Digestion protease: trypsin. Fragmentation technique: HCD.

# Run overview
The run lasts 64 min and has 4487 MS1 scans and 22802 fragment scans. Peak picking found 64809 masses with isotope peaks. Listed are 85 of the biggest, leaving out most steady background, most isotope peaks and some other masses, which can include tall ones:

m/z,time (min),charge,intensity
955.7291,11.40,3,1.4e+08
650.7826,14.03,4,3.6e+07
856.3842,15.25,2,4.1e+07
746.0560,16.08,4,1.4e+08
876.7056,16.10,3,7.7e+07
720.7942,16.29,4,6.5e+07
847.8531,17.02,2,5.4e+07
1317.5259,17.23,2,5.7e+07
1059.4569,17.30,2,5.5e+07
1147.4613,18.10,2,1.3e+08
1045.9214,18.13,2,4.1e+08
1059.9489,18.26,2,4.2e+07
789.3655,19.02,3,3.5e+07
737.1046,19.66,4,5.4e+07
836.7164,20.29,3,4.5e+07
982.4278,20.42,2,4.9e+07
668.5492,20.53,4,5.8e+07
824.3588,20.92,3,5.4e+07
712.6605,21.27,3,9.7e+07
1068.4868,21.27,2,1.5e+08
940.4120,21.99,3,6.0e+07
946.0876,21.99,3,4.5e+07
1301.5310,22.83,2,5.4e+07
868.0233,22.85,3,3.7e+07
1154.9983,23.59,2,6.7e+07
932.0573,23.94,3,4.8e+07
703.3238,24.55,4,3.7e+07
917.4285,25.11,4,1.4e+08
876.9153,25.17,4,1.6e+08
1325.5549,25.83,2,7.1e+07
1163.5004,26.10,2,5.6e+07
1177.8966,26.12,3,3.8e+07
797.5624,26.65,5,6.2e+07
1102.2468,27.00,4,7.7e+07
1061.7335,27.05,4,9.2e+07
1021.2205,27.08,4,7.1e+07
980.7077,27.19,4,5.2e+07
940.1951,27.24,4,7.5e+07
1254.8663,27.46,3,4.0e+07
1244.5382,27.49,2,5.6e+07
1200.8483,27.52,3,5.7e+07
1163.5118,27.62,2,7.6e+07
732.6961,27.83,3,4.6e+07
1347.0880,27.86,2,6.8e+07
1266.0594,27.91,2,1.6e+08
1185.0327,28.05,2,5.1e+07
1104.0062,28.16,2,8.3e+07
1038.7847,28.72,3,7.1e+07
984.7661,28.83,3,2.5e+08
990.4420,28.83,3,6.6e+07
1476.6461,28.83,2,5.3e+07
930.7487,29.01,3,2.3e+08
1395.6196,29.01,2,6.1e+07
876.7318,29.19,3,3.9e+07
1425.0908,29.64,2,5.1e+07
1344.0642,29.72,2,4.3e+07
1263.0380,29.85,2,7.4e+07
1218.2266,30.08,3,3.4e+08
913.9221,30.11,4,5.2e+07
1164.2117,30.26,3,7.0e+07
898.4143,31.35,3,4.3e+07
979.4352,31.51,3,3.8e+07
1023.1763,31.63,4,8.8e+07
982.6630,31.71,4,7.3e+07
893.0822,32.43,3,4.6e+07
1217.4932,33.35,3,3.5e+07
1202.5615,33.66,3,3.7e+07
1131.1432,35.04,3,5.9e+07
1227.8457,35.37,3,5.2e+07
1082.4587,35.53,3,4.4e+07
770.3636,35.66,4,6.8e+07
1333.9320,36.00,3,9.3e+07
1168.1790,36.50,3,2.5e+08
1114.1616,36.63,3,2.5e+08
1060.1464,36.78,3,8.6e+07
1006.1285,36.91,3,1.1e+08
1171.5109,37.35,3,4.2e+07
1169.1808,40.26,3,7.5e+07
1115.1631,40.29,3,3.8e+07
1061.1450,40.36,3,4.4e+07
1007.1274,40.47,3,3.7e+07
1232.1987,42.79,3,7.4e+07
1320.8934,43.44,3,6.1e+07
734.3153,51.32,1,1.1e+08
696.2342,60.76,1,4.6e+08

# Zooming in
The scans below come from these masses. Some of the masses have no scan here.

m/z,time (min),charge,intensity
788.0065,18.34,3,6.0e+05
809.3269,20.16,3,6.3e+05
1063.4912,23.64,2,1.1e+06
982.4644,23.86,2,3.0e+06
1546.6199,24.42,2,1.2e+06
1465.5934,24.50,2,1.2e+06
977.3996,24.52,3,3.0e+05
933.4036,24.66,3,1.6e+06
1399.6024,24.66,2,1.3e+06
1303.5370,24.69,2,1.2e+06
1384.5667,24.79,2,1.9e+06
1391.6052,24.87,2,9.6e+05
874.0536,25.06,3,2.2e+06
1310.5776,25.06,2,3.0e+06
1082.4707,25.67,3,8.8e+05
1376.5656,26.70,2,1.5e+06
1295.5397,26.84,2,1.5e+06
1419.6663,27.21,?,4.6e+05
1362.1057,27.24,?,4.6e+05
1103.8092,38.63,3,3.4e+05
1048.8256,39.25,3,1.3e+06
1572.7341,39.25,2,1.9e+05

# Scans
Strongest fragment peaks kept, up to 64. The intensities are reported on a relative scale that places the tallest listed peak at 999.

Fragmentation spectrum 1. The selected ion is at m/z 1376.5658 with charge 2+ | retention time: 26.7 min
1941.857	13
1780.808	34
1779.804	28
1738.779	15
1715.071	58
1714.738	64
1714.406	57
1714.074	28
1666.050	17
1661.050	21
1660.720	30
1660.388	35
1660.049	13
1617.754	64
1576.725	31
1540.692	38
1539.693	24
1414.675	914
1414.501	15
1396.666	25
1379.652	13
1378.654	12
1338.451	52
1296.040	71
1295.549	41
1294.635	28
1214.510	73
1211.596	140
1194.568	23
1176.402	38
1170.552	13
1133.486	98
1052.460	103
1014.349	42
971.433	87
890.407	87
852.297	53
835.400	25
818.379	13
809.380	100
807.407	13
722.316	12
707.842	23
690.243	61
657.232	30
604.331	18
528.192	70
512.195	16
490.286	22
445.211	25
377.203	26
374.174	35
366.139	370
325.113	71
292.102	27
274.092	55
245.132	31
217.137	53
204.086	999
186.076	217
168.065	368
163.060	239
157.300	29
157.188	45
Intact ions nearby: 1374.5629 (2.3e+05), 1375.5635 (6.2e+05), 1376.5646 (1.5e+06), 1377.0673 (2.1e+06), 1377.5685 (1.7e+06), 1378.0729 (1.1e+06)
Peak assignments: 377.20 (y_3); 490.29 (y_4); 604.33 (y_5); 245.13 (b_2); 374.17 (b_3); 445.21 (b_4); 722.32 (b_6); 835.40 (b_7); 818.38 (b_7-NH3); 217.14 (a_2); 807.41 (a_7); 168.07 (HexNAc-2H2O); 186.08 (HexNAc-H2O); 204.09 (HexNAc); 366.14 (HexHexNAc); 528.19 (Hex2HexNAc); 707.84 (Y1++); 809.38 (Y2++); 890.41 (Y3++); 971.43 (Y4++); 1052.46 (Y5++); 1211.60 (Y0); 1414.68 (Y1); 1617.75 (Y2); 1779.80 (Y3); 1941.86 (Y4); 1780.81 (Y3 isotope)
Possible sequences:
- MLEAYNLTEK with an N-glycan of about 1541 Da, composition not settled (confidence 90%)

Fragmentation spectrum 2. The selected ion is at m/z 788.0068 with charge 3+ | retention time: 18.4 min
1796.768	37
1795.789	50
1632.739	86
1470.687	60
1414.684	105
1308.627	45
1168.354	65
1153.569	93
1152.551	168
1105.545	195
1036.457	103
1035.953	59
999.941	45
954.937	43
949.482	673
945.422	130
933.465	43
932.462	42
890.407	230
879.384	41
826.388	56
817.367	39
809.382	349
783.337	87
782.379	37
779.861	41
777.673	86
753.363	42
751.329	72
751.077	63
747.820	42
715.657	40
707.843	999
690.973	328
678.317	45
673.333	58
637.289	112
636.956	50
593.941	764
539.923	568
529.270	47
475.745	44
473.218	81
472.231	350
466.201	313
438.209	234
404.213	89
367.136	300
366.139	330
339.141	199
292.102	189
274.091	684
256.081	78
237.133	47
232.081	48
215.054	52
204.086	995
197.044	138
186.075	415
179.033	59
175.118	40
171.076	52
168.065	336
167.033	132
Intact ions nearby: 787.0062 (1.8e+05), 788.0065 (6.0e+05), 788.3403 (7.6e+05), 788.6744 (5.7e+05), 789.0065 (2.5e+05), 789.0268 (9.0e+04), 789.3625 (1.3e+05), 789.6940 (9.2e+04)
Peak assignments: 175.12 (y_1); 529.27 (y_4); 753.36 (y_6); 949.48 (y_8); 367.14 (b_4); 466.20 (b_5); 932.46 (y_8-NH3); 339.14 (a_4); 438.21 (a_5); 168.07 (HexNAc-2H2O); 186.08 (HexNAc-H2O); 204.09 (HexNAc); 274.09 (NeuAc-H2O); 292.10 (NeuAc); 366.14 (HexHexNAc); 472.23 (Y0+++); 539.92 (Y1+++); 707.84 (Y0++); 809.38 (Y1++); 1414.68 (Y0); 237.13 (internal HV); 678.32 (internal PVSHEQ); 933.47 (y_8-NH3 isotope)
Possible sequences:
- GGDHVPVS(+947.32)HEQPR (confidence 90%)

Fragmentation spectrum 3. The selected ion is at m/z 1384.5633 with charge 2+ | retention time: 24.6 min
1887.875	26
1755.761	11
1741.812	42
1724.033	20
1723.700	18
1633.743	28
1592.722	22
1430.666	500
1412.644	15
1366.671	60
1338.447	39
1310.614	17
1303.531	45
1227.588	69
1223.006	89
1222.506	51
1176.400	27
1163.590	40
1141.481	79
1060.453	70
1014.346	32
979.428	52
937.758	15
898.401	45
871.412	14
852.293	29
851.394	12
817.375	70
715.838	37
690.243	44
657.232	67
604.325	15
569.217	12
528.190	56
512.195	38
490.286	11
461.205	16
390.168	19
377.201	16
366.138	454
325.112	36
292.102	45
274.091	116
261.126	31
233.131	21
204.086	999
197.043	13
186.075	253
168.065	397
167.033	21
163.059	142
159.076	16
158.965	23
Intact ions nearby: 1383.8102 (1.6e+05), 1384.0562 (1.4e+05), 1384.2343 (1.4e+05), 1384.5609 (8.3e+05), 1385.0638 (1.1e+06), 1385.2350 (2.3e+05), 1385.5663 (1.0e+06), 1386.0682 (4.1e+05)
Peak assignments: 377.20 (y_3); 490.29 (y_4); 604.33 (y_5); 261.13 (b_2); 390.17 (b_3); 461.21 (b_4); 851.39 (b_7); 233.13 (a_2); 168.07 (HexNAc-2H2O); 186.08 (HexNAc-H2O); 204.09 (HexNAc); 366.14 (HexHexNAc); 528.19 (Hex2HexNAc); 715.84 (Y1++); 817.38 (Y2++); 898.40 (Y3++); 979.43 (Y4++); 1060.45 (Y5++); 1227.59 (Y0); 1430.67 (Y1); 1633.74 (Y2)
Possible sequences:
- M(+15.99)LEAYNLTEK carrying about 1541 Da of N-glycan of unsettled composition (confidence 90%)

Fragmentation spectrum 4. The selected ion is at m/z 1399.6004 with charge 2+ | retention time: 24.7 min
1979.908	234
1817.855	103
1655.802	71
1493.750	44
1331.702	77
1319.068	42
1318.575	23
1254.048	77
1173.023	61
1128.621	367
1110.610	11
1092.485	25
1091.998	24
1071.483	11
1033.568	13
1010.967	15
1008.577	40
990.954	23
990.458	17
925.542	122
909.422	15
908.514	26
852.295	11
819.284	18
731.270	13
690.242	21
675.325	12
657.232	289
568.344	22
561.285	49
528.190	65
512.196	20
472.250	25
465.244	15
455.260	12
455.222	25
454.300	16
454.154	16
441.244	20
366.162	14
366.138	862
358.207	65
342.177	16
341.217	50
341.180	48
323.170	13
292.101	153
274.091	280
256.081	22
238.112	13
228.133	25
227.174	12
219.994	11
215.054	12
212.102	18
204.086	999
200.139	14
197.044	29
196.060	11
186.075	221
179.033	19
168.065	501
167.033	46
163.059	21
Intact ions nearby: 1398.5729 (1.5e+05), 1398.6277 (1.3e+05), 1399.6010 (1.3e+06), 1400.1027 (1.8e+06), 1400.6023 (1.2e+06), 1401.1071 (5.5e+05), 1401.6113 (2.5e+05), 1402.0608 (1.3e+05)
Peak assignments: 358.21 (y_3); 472.25 (y_4); 227.17 (b_2); 341.22 (b_3); 454.30 (b_4); 568.34 (b_5); 341.18 (y_3-NH3); 455.22 (y_4-NH3); 168.07 (HexNAc-2H2O); 186.08 (HexNAc-H2O); 204.09 (HexNAc); 274.09 (NeuAc-H2O); 292.10 (NeuAc); 366.14 (HexHexNAc); 528.19 (Hex2HexNAc); 657.23 (HexHexNAcNeuAc); 925.54 (Y0); 1128.62 (Y1); 1331.70 (Y2); 1493.75 (Y3); 1655.80 (Y4); 1817.86 (Y5); 200.14 (internal LN-CO); 212.10 (internal NP); 228.13 (internal LN); 342.18 (internal NIN); 455.26 (internal LNIN)
Possible sequences:
- LLNINPNK with an N-glycan of about 1873 Da, composition not settled (confidence 90%)

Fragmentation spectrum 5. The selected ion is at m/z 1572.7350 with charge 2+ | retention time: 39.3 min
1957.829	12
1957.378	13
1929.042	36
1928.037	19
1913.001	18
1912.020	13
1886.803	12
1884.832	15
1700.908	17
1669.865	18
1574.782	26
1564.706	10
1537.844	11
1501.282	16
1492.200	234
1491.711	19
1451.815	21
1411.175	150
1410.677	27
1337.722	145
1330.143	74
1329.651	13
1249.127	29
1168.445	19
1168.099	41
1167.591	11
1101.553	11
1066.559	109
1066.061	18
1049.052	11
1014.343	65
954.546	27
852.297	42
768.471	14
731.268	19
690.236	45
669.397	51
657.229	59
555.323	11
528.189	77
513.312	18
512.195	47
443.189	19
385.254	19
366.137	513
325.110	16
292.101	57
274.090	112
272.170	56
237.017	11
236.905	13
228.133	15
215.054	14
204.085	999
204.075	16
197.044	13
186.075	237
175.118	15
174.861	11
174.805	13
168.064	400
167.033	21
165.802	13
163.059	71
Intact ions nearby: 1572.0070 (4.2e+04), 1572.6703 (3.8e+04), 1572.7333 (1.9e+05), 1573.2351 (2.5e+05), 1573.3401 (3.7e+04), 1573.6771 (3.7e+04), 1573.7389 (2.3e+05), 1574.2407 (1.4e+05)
Peak assignments: 175.12 (y_1); 272.17 (y_2); 385.25 (y_3); 513.31 (y_4); 669.40 (y_6); 768.47 (y_7); 954.55 (y_8); 1337.72 (y_12); 1537.84 (y_14); 1700.91 (y_15); 228.13 (b_2); 168.06 (HexNAc-2H2O); 186.08 (HexNAc-H2O); 204.09 (HexNAc); 366.14 (HexHexNAc); 528.19 (Hex2HexNAc); 1066.06 (Y1++); 1167.59 (Y2++); 1329.65 (Y4++); 1410.68 (Y5++); 1928.04 (Y0); 1929.04 (Y0 isotope)
Possible sequences:
- LNYSLPTGQWVGVQLPR carrying about 1216 Da of N-glycan of unsettled composition (confidence 90%)

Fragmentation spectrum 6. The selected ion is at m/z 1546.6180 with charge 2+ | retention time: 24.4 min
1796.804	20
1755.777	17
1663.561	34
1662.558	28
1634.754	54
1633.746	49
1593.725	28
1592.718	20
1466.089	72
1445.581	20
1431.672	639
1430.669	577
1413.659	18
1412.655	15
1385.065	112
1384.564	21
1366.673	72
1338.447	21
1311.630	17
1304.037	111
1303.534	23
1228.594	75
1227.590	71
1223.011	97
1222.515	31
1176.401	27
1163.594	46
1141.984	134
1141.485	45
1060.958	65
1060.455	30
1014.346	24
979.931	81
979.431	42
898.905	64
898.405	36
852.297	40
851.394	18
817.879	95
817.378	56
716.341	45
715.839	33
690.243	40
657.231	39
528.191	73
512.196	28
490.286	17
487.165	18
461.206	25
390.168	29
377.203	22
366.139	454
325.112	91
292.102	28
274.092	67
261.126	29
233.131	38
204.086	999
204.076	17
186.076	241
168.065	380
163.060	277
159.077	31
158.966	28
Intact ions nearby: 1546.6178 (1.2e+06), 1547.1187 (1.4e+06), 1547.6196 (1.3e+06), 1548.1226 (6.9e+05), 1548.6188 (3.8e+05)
Peak assignments: 377.20 (y_3); 490.29 (y_4); 261.13 (b_2); 390.17 (b_3); 461.21 (b_4); 851.39 (b_7); 233.13 (a_2); 168.07 (HexNAc-2H2O); 186.08 (HexNAc-H2O); 204.09 (HexNAc); 366.14 (HexHexNAc); 528.19 (Hex2HexNAc); 715.84 (Y1++); 817.38 (Y2++); 898.41 (Y3++); 979.43 (Y4++); 1060.46 (Y5++); 1227.59 (Y0); 1430.67 (Y1); 1633.75 (Y2); 716.34 (Y1++ isotope); 817.88 (Y2++ isotope); 898.91 (Y3++ isotope); 979.93 (Y4++ isotope); 1060.96 (Y5++ isotope); 1228.59 (Y0 isotope); 1431.67 (Y1 isotope); 1634.75 (Y2 isotope)
Possible sequences:
- M(+15.99)LEAYNLTEK, glycosylated (about 1865 Da of glycan, composition uncertain) (confidence 90%)

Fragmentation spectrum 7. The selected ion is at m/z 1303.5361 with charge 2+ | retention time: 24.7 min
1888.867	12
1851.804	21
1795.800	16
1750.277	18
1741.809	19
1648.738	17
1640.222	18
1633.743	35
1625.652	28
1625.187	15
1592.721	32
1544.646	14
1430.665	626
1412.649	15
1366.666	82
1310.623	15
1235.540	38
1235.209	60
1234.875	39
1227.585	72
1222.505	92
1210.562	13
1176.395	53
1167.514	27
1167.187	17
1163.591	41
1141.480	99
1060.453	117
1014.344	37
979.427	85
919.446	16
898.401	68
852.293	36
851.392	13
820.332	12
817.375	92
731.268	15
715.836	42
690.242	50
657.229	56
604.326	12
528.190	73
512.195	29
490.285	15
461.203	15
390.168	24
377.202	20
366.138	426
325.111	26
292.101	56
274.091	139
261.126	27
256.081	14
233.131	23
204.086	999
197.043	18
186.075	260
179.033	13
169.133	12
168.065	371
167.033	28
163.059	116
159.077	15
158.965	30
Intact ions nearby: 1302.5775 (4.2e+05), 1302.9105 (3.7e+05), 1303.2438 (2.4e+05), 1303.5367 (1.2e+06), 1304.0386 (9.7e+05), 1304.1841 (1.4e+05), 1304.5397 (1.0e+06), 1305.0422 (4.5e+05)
Peak assignments: 377.20 (y_3); 490.29 (y_4); 604.33 (y_5); 261.13 (b_2); 390.17 (b_3); 461.20 (b_4); 851.39 (b_7); 233.13 (a_2); 168.07 (HexNAc-2H2O); 186.08 (HexNAc-H2O); 204.09 (HexNAc); 366.14 (HexHexNAc); 528.19 (Hex2HexNAc); 715.84 (Y1++); 817.38 (Y2++); 898.40 (Y3++); 979.43 (Y4++); 1060.45 (Y5++); 1227.59 (Y0); 1430.67 (Y1); 1633.74 (Y2); 1795.80 (Y3)
Possible sequences:
- M(+15.99)LEAYNLTEK with an N-glycan of about 1378 Da, composition not settled (confidence 90%)

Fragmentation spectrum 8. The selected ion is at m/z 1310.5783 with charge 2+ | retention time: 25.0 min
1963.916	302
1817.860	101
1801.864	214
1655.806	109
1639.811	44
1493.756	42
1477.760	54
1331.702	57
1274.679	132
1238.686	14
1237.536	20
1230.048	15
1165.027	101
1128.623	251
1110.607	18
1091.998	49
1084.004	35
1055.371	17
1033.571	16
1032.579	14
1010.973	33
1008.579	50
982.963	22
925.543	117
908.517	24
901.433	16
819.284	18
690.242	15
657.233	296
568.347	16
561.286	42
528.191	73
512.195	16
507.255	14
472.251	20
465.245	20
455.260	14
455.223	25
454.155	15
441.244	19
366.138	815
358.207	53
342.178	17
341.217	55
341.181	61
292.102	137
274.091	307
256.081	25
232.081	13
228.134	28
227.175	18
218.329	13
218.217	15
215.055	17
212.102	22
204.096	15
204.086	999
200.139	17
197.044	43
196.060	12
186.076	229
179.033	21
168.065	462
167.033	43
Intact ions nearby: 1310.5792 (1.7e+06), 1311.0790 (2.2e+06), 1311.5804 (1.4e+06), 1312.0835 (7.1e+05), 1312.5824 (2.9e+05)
Peak assignments: 358.21 (y_3); 472.25 (y_4); 227.18 (b_2); 341.22 (b_3); 568.35 (b_5); 341.18 (y_3-NH3); 455.22 (y_4-NH3); 168.07 (HexNAc-2H2O); 186.08 (HexNAc-H2O); 204.09 (HexNAc); 274.09 (NeuAc-H2O); 292.10 (NeuAc); 366.14 (HexHexNAc); 512.20 (HexHexNAcFuc); 528.19 (Hex2HexNAc); 657.23 (HexHexNAcNeuAc); 925.54 (Y0); 1128.62 (Y1); 1274.68 (Y1+Fuc); 1331.70 (Y2); 1477.76 (Y2+Fuc); 1493.76 (Y3); 1655.81 (Y4); 1817.86 (Y5); 200.14 (internal LN-CO); 212.10 (internal NP); 228.13 (internal LN); 342.18 (internal NIN); 455.26 (internal LNIN)
Possible sequences:
- LLNINPN(+1694.60)K (confidence 90%)

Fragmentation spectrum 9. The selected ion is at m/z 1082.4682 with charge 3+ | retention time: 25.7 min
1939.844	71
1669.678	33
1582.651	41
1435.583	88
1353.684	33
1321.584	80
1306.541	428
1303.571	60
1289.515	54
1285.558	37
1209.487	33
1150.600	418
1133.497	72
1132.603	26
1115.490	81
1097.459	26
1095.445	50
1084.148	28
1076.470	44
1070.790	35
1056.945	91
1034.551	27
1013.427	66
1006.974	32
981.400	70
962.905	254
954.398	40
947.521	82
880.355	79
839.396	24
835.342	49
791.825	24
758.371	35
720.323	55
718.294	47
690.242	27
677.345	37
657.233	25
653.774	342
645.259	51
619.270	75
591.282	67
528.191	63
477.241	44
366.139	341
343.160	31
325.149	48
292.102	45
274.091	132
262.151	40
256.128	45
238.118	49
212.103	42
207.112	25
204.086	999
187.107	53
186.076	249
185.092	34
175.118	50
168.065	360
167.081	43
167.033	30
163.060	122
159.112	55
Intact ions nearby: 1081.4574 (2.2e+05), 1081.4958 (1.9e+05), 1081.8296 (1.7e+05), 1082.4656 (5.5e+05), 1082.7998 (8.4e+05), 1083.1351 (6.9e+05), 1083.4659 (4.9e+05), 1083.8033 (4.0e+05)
Peak assignments: 175.12 (y_1); 262.15 (y_2); 477.24 (y_4); 591.28 (y_5); 720.32 (y_6); 880.36 (y_7); 981.40 (y_8); 1095.45 (y_9); 1209.49 (y_10); 1306.54 (y_11); 653.77 (y_11++); 1435.58 (y_12); 718.29 (y_12++); 1582.65 (y_13); 791.83 (y_13++); 1669.68 (y_14); 835.34 (y_14++); 962.91 (y_17++); 1013.43 (y_18++); 1056.95 (y_19++); 187.11 (b_2); 1133.50 (b_12); 1321.58 (b_14); 1939.84 (b_20); 1289.52 (y_11-NH3); 645.26 (y_11-NH3++); 954.40 (y_17-NH3++); 1115.49 (b_12-H2O); 1303.57 (b_14-H2O); 159.11 (a_2); 1076.47 (parent-H2O+++); 167.08 (internal PS-H2O); 185.09 (internal PS); 212.10 (internal PN); 238.12 (internal PSA-H2O); 256.13 (internal PSA); 343.16 (internal PSAS); 619.27 (internal PSASFE)
Possible sequences:
- SVANGSQSESSVSTPSASFEPNNTC(+57.02)ENSQSR (confidence 99%)

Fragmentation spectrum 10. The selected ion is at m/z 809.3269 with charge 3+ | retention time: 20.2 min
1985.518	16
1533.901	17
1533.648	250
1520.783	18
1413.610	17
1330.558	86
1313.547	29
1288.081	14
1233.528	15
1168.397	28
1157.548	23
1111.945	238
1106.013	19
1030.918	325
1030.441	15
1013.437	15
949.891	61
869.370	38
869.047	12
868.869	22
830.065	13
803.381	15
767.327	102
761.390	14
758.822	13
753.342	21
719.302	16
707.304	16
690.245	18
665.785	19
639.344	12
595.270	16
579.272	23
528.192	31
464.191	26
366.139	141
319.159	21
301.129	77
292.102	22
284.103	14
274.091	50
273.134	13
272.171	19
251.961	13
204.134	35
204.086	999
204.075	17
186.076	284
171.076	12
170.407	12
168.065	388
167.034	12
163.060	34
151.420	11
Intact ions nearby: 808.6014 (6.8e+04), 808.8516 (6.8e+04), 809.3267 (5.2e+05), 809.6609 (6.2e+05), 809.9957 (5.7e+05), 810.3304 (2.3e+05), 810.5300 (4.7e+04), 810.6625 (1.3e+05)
Peak assignments: 204.13 (y_2); 319.16 (y_3); 595.27 (y_5); 753.34 (y_7); 1030.44 (y_9); 301.13 (b_2); 464.19 (b_3); 273.13 (a_2); 168.07 (HexNAc-2H2O); 186.08 (HexNAc-H2O); 204.09 (HexNAc); 366.14 (HexHexNAc); 528.19 (Hex2HexNAc); 665.79 (Y0++); 767.33 (Y1++); 868.87 (Y2++); 949.89 (Y3++); 1030.92 (Y4++); 1111.95 (Y5++); 1330.56 (Y0); 1533.65 (Y1); 869.37 (Y2++ isotope)
Possible sequences:
- YHYNGTFEDGK carrying about 1095 Da of N-glycan of unsettled composition (confidence 90%)

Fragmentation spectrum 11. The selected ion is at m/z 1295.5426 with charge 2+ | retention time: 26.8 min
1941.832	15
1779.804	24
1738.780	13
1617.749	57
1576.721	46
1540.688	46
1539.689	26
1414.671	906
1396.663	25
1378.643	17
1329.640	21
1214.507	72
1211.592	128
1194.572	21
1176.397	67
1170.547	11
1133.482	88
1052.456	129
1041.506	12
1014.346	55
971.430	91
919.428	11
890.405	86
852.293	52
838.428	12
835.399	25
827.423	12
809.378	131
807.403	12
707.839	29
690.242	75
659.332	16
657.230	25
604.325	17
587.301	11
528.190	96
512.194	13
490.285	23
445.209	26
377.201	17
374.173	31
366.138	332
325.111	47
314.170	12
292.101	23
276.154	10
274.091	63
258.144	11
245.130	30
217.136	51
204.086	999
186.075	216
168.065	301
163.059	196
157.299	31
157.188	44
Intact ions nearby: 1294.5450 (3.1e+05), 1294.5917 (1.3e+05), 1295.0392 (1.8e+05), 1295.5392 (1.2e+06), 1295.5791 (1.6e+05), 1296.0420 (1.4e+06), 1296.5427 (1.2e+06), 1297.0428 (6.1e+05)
Peak assignments: 276.15 (y_2); 377.20 (y_3); 490.29 (y_4); 604.33 (y_5); 838.43 (y_7); 245.13 (b_2); 374.17 (b_3); 445.21 (b_4); 835.40 (b_7); 258.14 (y_2-H2O); 587.30 (y_5-NH3); 919.43 (b_8-NH3); 217.14 (a_2); 807.40 (a_7); 168.07 (HexNAc-2H2O); 186.08 (HexNAc-H2O); 204.09 (HexNAc); 366.14 (HexHexNAc); 528.19 (Hex2HexNAc); 707.84 (Y1++); 809.38 (Y2++); 890.41 (Y3++); 971.43 (Y4++); 1052.46 (Y5++); 1211.59 (Y0); 1414.67 (Y1); 1617.75 (Y2); 1779.80 (Y3); 314.17 (internal LEA)
Possible sequences:
- MLEAYNLTEK with an N-glycan of about 1378 Da, composition not settled (confidence 90%)

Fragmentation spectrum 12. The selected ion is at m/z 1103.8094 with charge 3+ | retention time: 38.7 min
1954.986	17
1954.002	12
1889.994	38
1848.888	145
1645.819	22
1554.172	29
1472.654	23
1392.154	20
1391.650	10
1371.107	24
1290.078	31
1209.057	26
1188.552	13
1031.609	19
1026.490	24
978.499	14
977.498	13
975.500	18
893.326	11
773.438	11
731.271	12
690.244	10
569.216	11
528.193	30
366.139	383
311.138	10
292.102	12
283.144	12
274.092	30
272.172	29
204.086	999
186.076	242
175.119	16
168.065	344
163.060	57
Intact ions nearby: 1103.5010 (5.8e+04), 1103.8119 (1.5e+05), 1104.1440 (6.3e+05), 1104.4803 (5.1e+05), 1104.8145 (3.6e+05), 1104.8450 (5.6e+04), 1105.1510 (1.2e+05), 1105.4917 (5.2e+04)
Peak assignments: 773.44 (y_7); 975.50 (y_9); 311.14 (b_2); 283.14 (a_2); 168.07 (HexNAc-2H2O); 186.08 (HexNAc-H2O); 204.09 (HexNAc); 366.14 (HexHexNAc); 528.19 (Hex2HexNAc); 1026.49 (Y2++); 1188.55 (Y4++); 1645.82 (Y0); 1848.89 (Y1)
Possible sequences:
- YFFNVSDEAALLEK plus an N-glycan near 1664 Da; its composition is open (confidence 90%)

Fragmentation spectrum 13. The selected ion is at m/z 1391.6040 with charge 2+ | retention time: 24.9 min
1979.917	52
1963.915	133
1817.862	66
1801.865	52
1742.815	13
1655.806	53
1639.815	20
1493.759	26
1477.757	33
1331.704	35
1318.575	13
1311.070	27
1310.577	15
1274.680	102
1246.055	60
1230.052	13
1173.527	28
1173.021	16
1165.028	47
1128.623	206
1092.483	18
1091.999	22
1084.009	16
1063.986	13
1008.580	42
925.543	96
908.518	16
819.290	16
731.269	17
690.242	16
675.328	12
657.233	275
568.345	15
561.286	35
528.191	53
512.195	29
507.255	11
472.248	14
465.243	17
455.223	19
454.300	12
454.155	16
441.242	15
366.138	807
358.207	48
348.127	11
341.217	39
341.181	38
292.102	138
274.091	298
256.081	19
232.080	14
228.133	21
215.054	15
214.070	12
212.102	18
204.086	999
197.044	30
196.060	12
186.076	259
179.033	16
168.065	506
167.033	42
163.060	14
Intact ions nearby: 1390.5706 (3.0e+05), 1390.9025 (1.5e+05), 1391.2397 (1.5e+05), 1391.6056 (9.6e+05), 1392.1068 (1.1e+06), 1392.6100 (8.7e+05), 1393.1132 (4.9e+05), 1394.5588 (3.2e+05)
Peak assignments: 358.21 (y_3); 472.25 (y_4); 341.22 (b_3); 454.30 (b_4); 568.35 (b_5); 341.18 (y_3-NH3); 455.22 (y_4-NH3); 168.07 (HexNAc-2H2O); 186.08 (HexNAc-H2O); 204.09 (HexNAc); 274.09 (NeuAc-H2O); 292.10 (NeuAc); 366.14 (HexHexNAc); 512.20 (HexHexNAcFuc); 528.19 (Hex2HexNAc); 657.23 (HexHexNAcNeuAc); 925.54 (Y0); 1128.62 (Y1); 1274.68 (Y1+Fuc); 1331.70 (Y2); 1477.76 (Y2+Fuc); 1493.76 (Y3); 1655.81 (Y4); 1817.86 (Y5); 212.10 (internal NP); 228.13 (internal LN)
Possible sequences:
- LLNINPN(+1856.66)K (confidence 90%)

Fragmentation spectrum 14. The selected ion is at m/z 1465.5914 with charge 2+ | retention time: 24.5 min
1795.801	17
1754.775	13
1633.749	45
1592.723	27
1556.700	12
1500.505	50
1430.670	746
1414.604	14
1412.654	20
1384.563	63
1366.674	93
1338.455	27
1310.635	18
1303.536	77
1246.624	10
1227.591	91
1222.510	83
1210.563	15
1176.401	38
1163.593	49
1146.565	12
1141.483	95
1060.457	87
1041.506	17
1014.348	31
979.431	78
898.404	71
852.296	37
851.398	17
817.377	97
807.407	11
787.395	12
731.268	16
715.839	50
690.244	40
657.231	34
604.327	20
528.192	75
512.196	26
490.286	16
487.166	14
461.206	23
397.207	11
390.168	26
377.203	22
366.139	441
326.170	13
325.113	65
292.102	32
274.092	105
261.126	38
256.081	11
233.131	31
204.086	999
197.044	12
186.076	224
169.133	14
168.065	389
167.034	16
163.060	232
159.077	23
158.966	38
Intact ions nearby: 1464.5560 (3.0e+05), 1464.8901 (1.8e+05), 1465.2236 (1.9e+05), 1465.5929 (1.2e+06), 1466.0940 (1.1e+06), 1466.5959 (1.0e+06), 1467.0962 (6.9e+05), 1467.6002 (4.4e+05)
Peak assignments: 377.20 (y_3); 490.29 (y_4); 604.33 (y_5); 261.13 (b_2); 390.17 (b_3); 461.21 (b_4); 851.40 (b_7); 326.17 (b_3-CH4SO); 397.21 (b_4-CH4SO); 787.40 (b_7-CH4SO); 233.13 (a_2); 168.07 (HexNAc-2H2O); 186.08 (HexNAc-H2O); 204.09 (HexNAc); 366.14 (HexHexNAc); 528.19 (Hex2HexNAc); 715.84 (Y1++); 817.38 (Y2++); 898.40 (Y3++); 979.43 (Y4++); 1060.46 (Y5++); 1227.59 (Y0); 1430.67 (Y1); 1633.75 (Y2); 1795.80 (Y3)
Possible sequences:
- M(+15.99)LEAYNLTEK with an N-glycan of about 1703 Da, composition not settled (confidence 90%)

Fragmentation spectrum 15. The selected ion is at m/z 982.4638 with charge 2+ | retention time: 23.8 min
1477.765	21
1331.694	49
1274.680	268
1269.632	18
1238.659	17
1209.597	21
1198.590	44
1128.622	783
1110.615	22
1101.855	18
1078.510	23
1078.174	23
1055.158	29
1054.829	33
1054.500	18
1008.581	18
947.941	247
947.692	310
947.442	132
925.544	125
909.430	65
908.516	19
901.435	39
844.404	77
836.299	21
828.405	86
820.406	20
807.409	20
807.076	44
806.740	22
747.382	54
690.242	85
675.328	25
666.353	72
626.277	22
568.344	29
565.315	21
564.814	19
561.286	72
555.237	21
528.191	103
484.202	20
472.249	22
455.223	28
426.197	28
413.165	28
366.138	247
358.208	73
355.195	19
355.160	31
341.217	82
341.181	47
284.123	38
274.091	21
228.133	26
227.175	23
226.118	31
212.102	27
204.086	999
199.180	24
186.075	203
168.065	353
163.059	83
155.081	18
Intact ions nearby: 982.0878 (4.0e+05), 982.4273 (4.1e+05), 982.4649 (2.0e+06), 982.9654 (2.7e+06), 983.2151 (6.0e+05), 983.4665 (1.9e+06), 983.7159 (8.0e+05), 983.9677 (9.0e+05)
Peak assignments: 358.21 (y_3); 472.25 (y_4); 227.18 (b_2); 341.22 (b_3); 568.34 (b_5); 341.18 (y_3-NH3); 455.22 (y_4-NH3); 199.18 (a_2); 168.07 (HexNAc-2H2O); 186.08 (HexNAc-H2O); 204.09 (HexNAc); 366.14 (HexHexNAc); 528.19 (Hex2HexNAc); 564.81 (Y1++); 666.35 (Y2++); 747.38 (Y3++); 828.41 (Y4++); 909.43 (Y5++); 925.54 (Y0); 1128.62 (Y1); 1274.68 (Y1+Fuc); 1331.69 (Y2); 1477.77 (Y2+Fuc); 212.10 (internal NP); 228.13 (internal LN); 565.32 (Y1++ isotope)
Possible sequences:
- LLNINPN(+1038.38)K (confidence 90%)

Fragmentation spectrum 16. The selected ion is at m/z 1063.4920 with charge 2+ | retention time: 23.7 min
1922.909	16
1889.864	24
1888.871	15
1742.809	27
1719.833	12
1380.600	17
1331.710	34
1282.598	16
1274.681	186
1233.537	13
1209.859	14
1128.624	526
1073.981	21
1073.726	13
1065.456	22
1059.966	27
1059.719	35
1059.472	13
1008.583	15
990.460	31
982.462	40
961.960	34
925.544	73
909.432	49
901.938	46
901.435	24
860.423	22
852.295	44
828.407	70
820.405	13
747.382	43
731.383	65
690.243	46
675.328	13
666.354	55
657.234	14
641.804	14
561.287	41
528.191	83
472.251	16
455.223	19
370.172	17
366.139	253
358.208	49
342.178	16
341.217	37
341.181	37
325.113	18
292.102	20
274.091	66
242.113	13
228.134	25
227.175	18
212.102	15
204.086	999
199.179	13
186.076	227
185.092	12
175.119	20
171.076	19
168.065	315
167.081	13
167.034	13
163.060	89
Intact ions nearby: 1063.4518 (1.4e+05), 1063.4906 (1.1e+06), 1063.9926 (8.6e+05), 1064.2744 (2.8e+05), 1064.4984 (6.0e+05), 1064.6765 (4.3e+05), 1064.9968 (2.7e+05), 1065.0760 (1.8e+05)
Peak assignments: 358.21 (y_3); 472.25 (y_4); 227.18 (b_2); 341.22 (b_3); 341.18 (y_3-NH3); 455.22 (y_4-NH3); 199.18 (a_2); 168.07 (HexNAc-2H2O); 186.08 (HexNAc-H2O); 204.09 (HexNAc); 366.14 (HexHexNAc); 528.19 (Hex2HexNAc); 666.35 (Y2++); 747.38 (Y3++); 828.41 (Y4++); 909.43 (Y5++); 925.54 (Y0); 1128.62 (Y1); 1274.68 (Y1+Fuc); 1331.71 (Y2); 212.10 (internal NP); 228.13 (internal LN); 342.18 (internal NIN)
Possible sequences:
- LLNINPNK, glycosylated (about 1200 Da of glycan, composition uncertain) (confidence 90%)

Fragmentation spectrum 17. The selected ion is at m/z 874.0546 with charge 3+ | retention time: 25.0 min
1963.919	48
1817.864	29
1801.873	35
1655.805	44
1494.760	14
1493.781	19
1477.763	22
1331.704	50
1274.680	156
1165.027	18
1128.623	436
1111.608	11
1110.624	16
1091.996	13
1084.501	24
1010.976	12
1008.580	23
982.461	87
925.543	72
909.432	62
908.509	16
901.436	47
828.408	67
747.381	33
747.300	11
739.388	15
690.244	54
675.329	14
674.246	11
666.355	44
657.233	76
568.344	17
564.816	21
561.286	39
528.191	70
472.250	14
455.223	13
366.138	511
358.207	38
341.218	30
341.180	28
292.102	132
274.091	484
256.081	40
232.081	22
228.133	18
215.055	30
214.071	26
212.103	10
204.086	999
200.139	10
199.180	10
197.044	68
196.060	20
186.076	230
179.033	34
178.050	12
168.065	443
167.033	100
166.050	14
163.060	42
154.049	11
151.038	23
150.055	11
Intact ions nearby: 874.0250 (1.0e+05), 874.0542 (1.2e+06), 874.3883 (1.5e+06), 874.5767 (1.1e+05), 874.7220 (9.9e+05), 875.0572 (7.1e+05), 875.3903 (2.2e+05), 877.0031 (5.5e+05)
Peak assignments: 358.21 (y_3); 472.25 (y_4); 341.22 (b_3); 568.34 (b_5); 341.18 (y_3-NH3); 455.22 (y_4-NH3); 199.18 (a_2); 168.07 (HexNAc-2H2O); 186.08 (HexNAc-H2O); 204.09 (HexNAc); 274.09 (NeuAc-H2O); 292.10 (NeuAc); 366.14 (HexHexNAc); 528.19 (Hex2HexNAc); 564.82 (Y1++); 657.23 (HexHexNAcNeuAc); 666.36 (Y2++); 739.39 (Y2+Fuc++); 747.38 (Y3++); 828.41 (Y4++); 909.43 (Y5++); 925.54 (Y0); 1128.62 (Y1); 1274.68 (Y1+Fuc); 1331.70 (Y2); 1477.76 (Y2+Fuc); 1493.78 (Y3); 1655.81 (Y4); 1817.86 (Y5); 200.14 (internal LN-CO); 212.10 (internal NP); 228.13 (internal LN)
Possible sequences:
- LLNINPN(+1694.60)K (confidence 90%)

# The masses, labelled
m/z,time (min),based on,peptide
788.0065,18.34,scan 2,GGDHVPVS(+947.32)HEQPR
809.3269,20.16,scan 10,YHYNGTFEDGK carrying about 1095 Da of N-glycan of unsettled composition
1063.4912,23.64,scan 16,"LLNINPNK, glycosylated (about 1200 Da of glycan, composition uncertain)"
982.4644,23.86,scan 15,LLNINPN(+1038.38)K
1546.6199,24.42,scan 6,M(+15.99)LEAYNLTEK carrying about 1865 Da of N-glycan of unsettled composition
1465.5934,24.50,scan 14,M(+15.99)LEAYNLTEK plus an N-glycan near 1703 Da; its composition is open
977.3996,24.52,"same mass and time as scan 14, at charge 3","M(+15.99)LEAYNLTEK, glycosylated (about 1703 Da of glycan, composition uncertain)"
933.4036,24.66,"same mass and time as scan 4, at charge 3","LLNINPNK, glycosylated (about 1873 Da of glycan, composition uncertain)"
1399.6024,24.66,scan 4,"LLNINPNK, glycosylated (about 1873 Da of glycan, composition uncertain)"
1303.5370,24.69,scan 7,"M(+15.99)LEAYNLTEK, glycosylated (about 1378 Da of glycan, composition uncertain)"
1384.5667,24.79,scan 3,"M(+15.99)LEAYNLTEK, glycosylated (about 1541 Da of glycan, composition uncertain)"
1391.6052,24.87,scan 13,LLNINPN(+1856.66)K
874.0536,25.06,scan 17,LLNINPN(+1694.60)K
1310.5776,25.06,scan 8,LLNINPN(+1694.60)K
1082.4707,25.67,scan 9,SVANGSQSESSVSTPSASFEPNNTC(+57.02)ENSQSR
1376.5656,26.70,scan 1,"MLEAYNLTEK with an N-glycan of about 1541 Da, composition not settled"
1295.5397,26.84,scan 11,MLEAYNLTEK plus an N-glycan near 1378 Da; its composition is open
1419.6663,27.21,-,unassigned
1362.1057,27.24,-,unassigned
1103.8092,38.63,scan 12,YFFNVSDEAALLEK plus an N-glycan near 1664 Da; its composition is open
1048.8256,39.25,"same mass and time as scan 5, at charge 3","LNYSLPTGQWVGVQLPR with an N-glycan of about 1216 Da, composition not settled"
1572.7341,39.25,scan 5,"LNYSLPTGQWVGVQLPR with an N-glycan of about 1216 Da, composition not settled"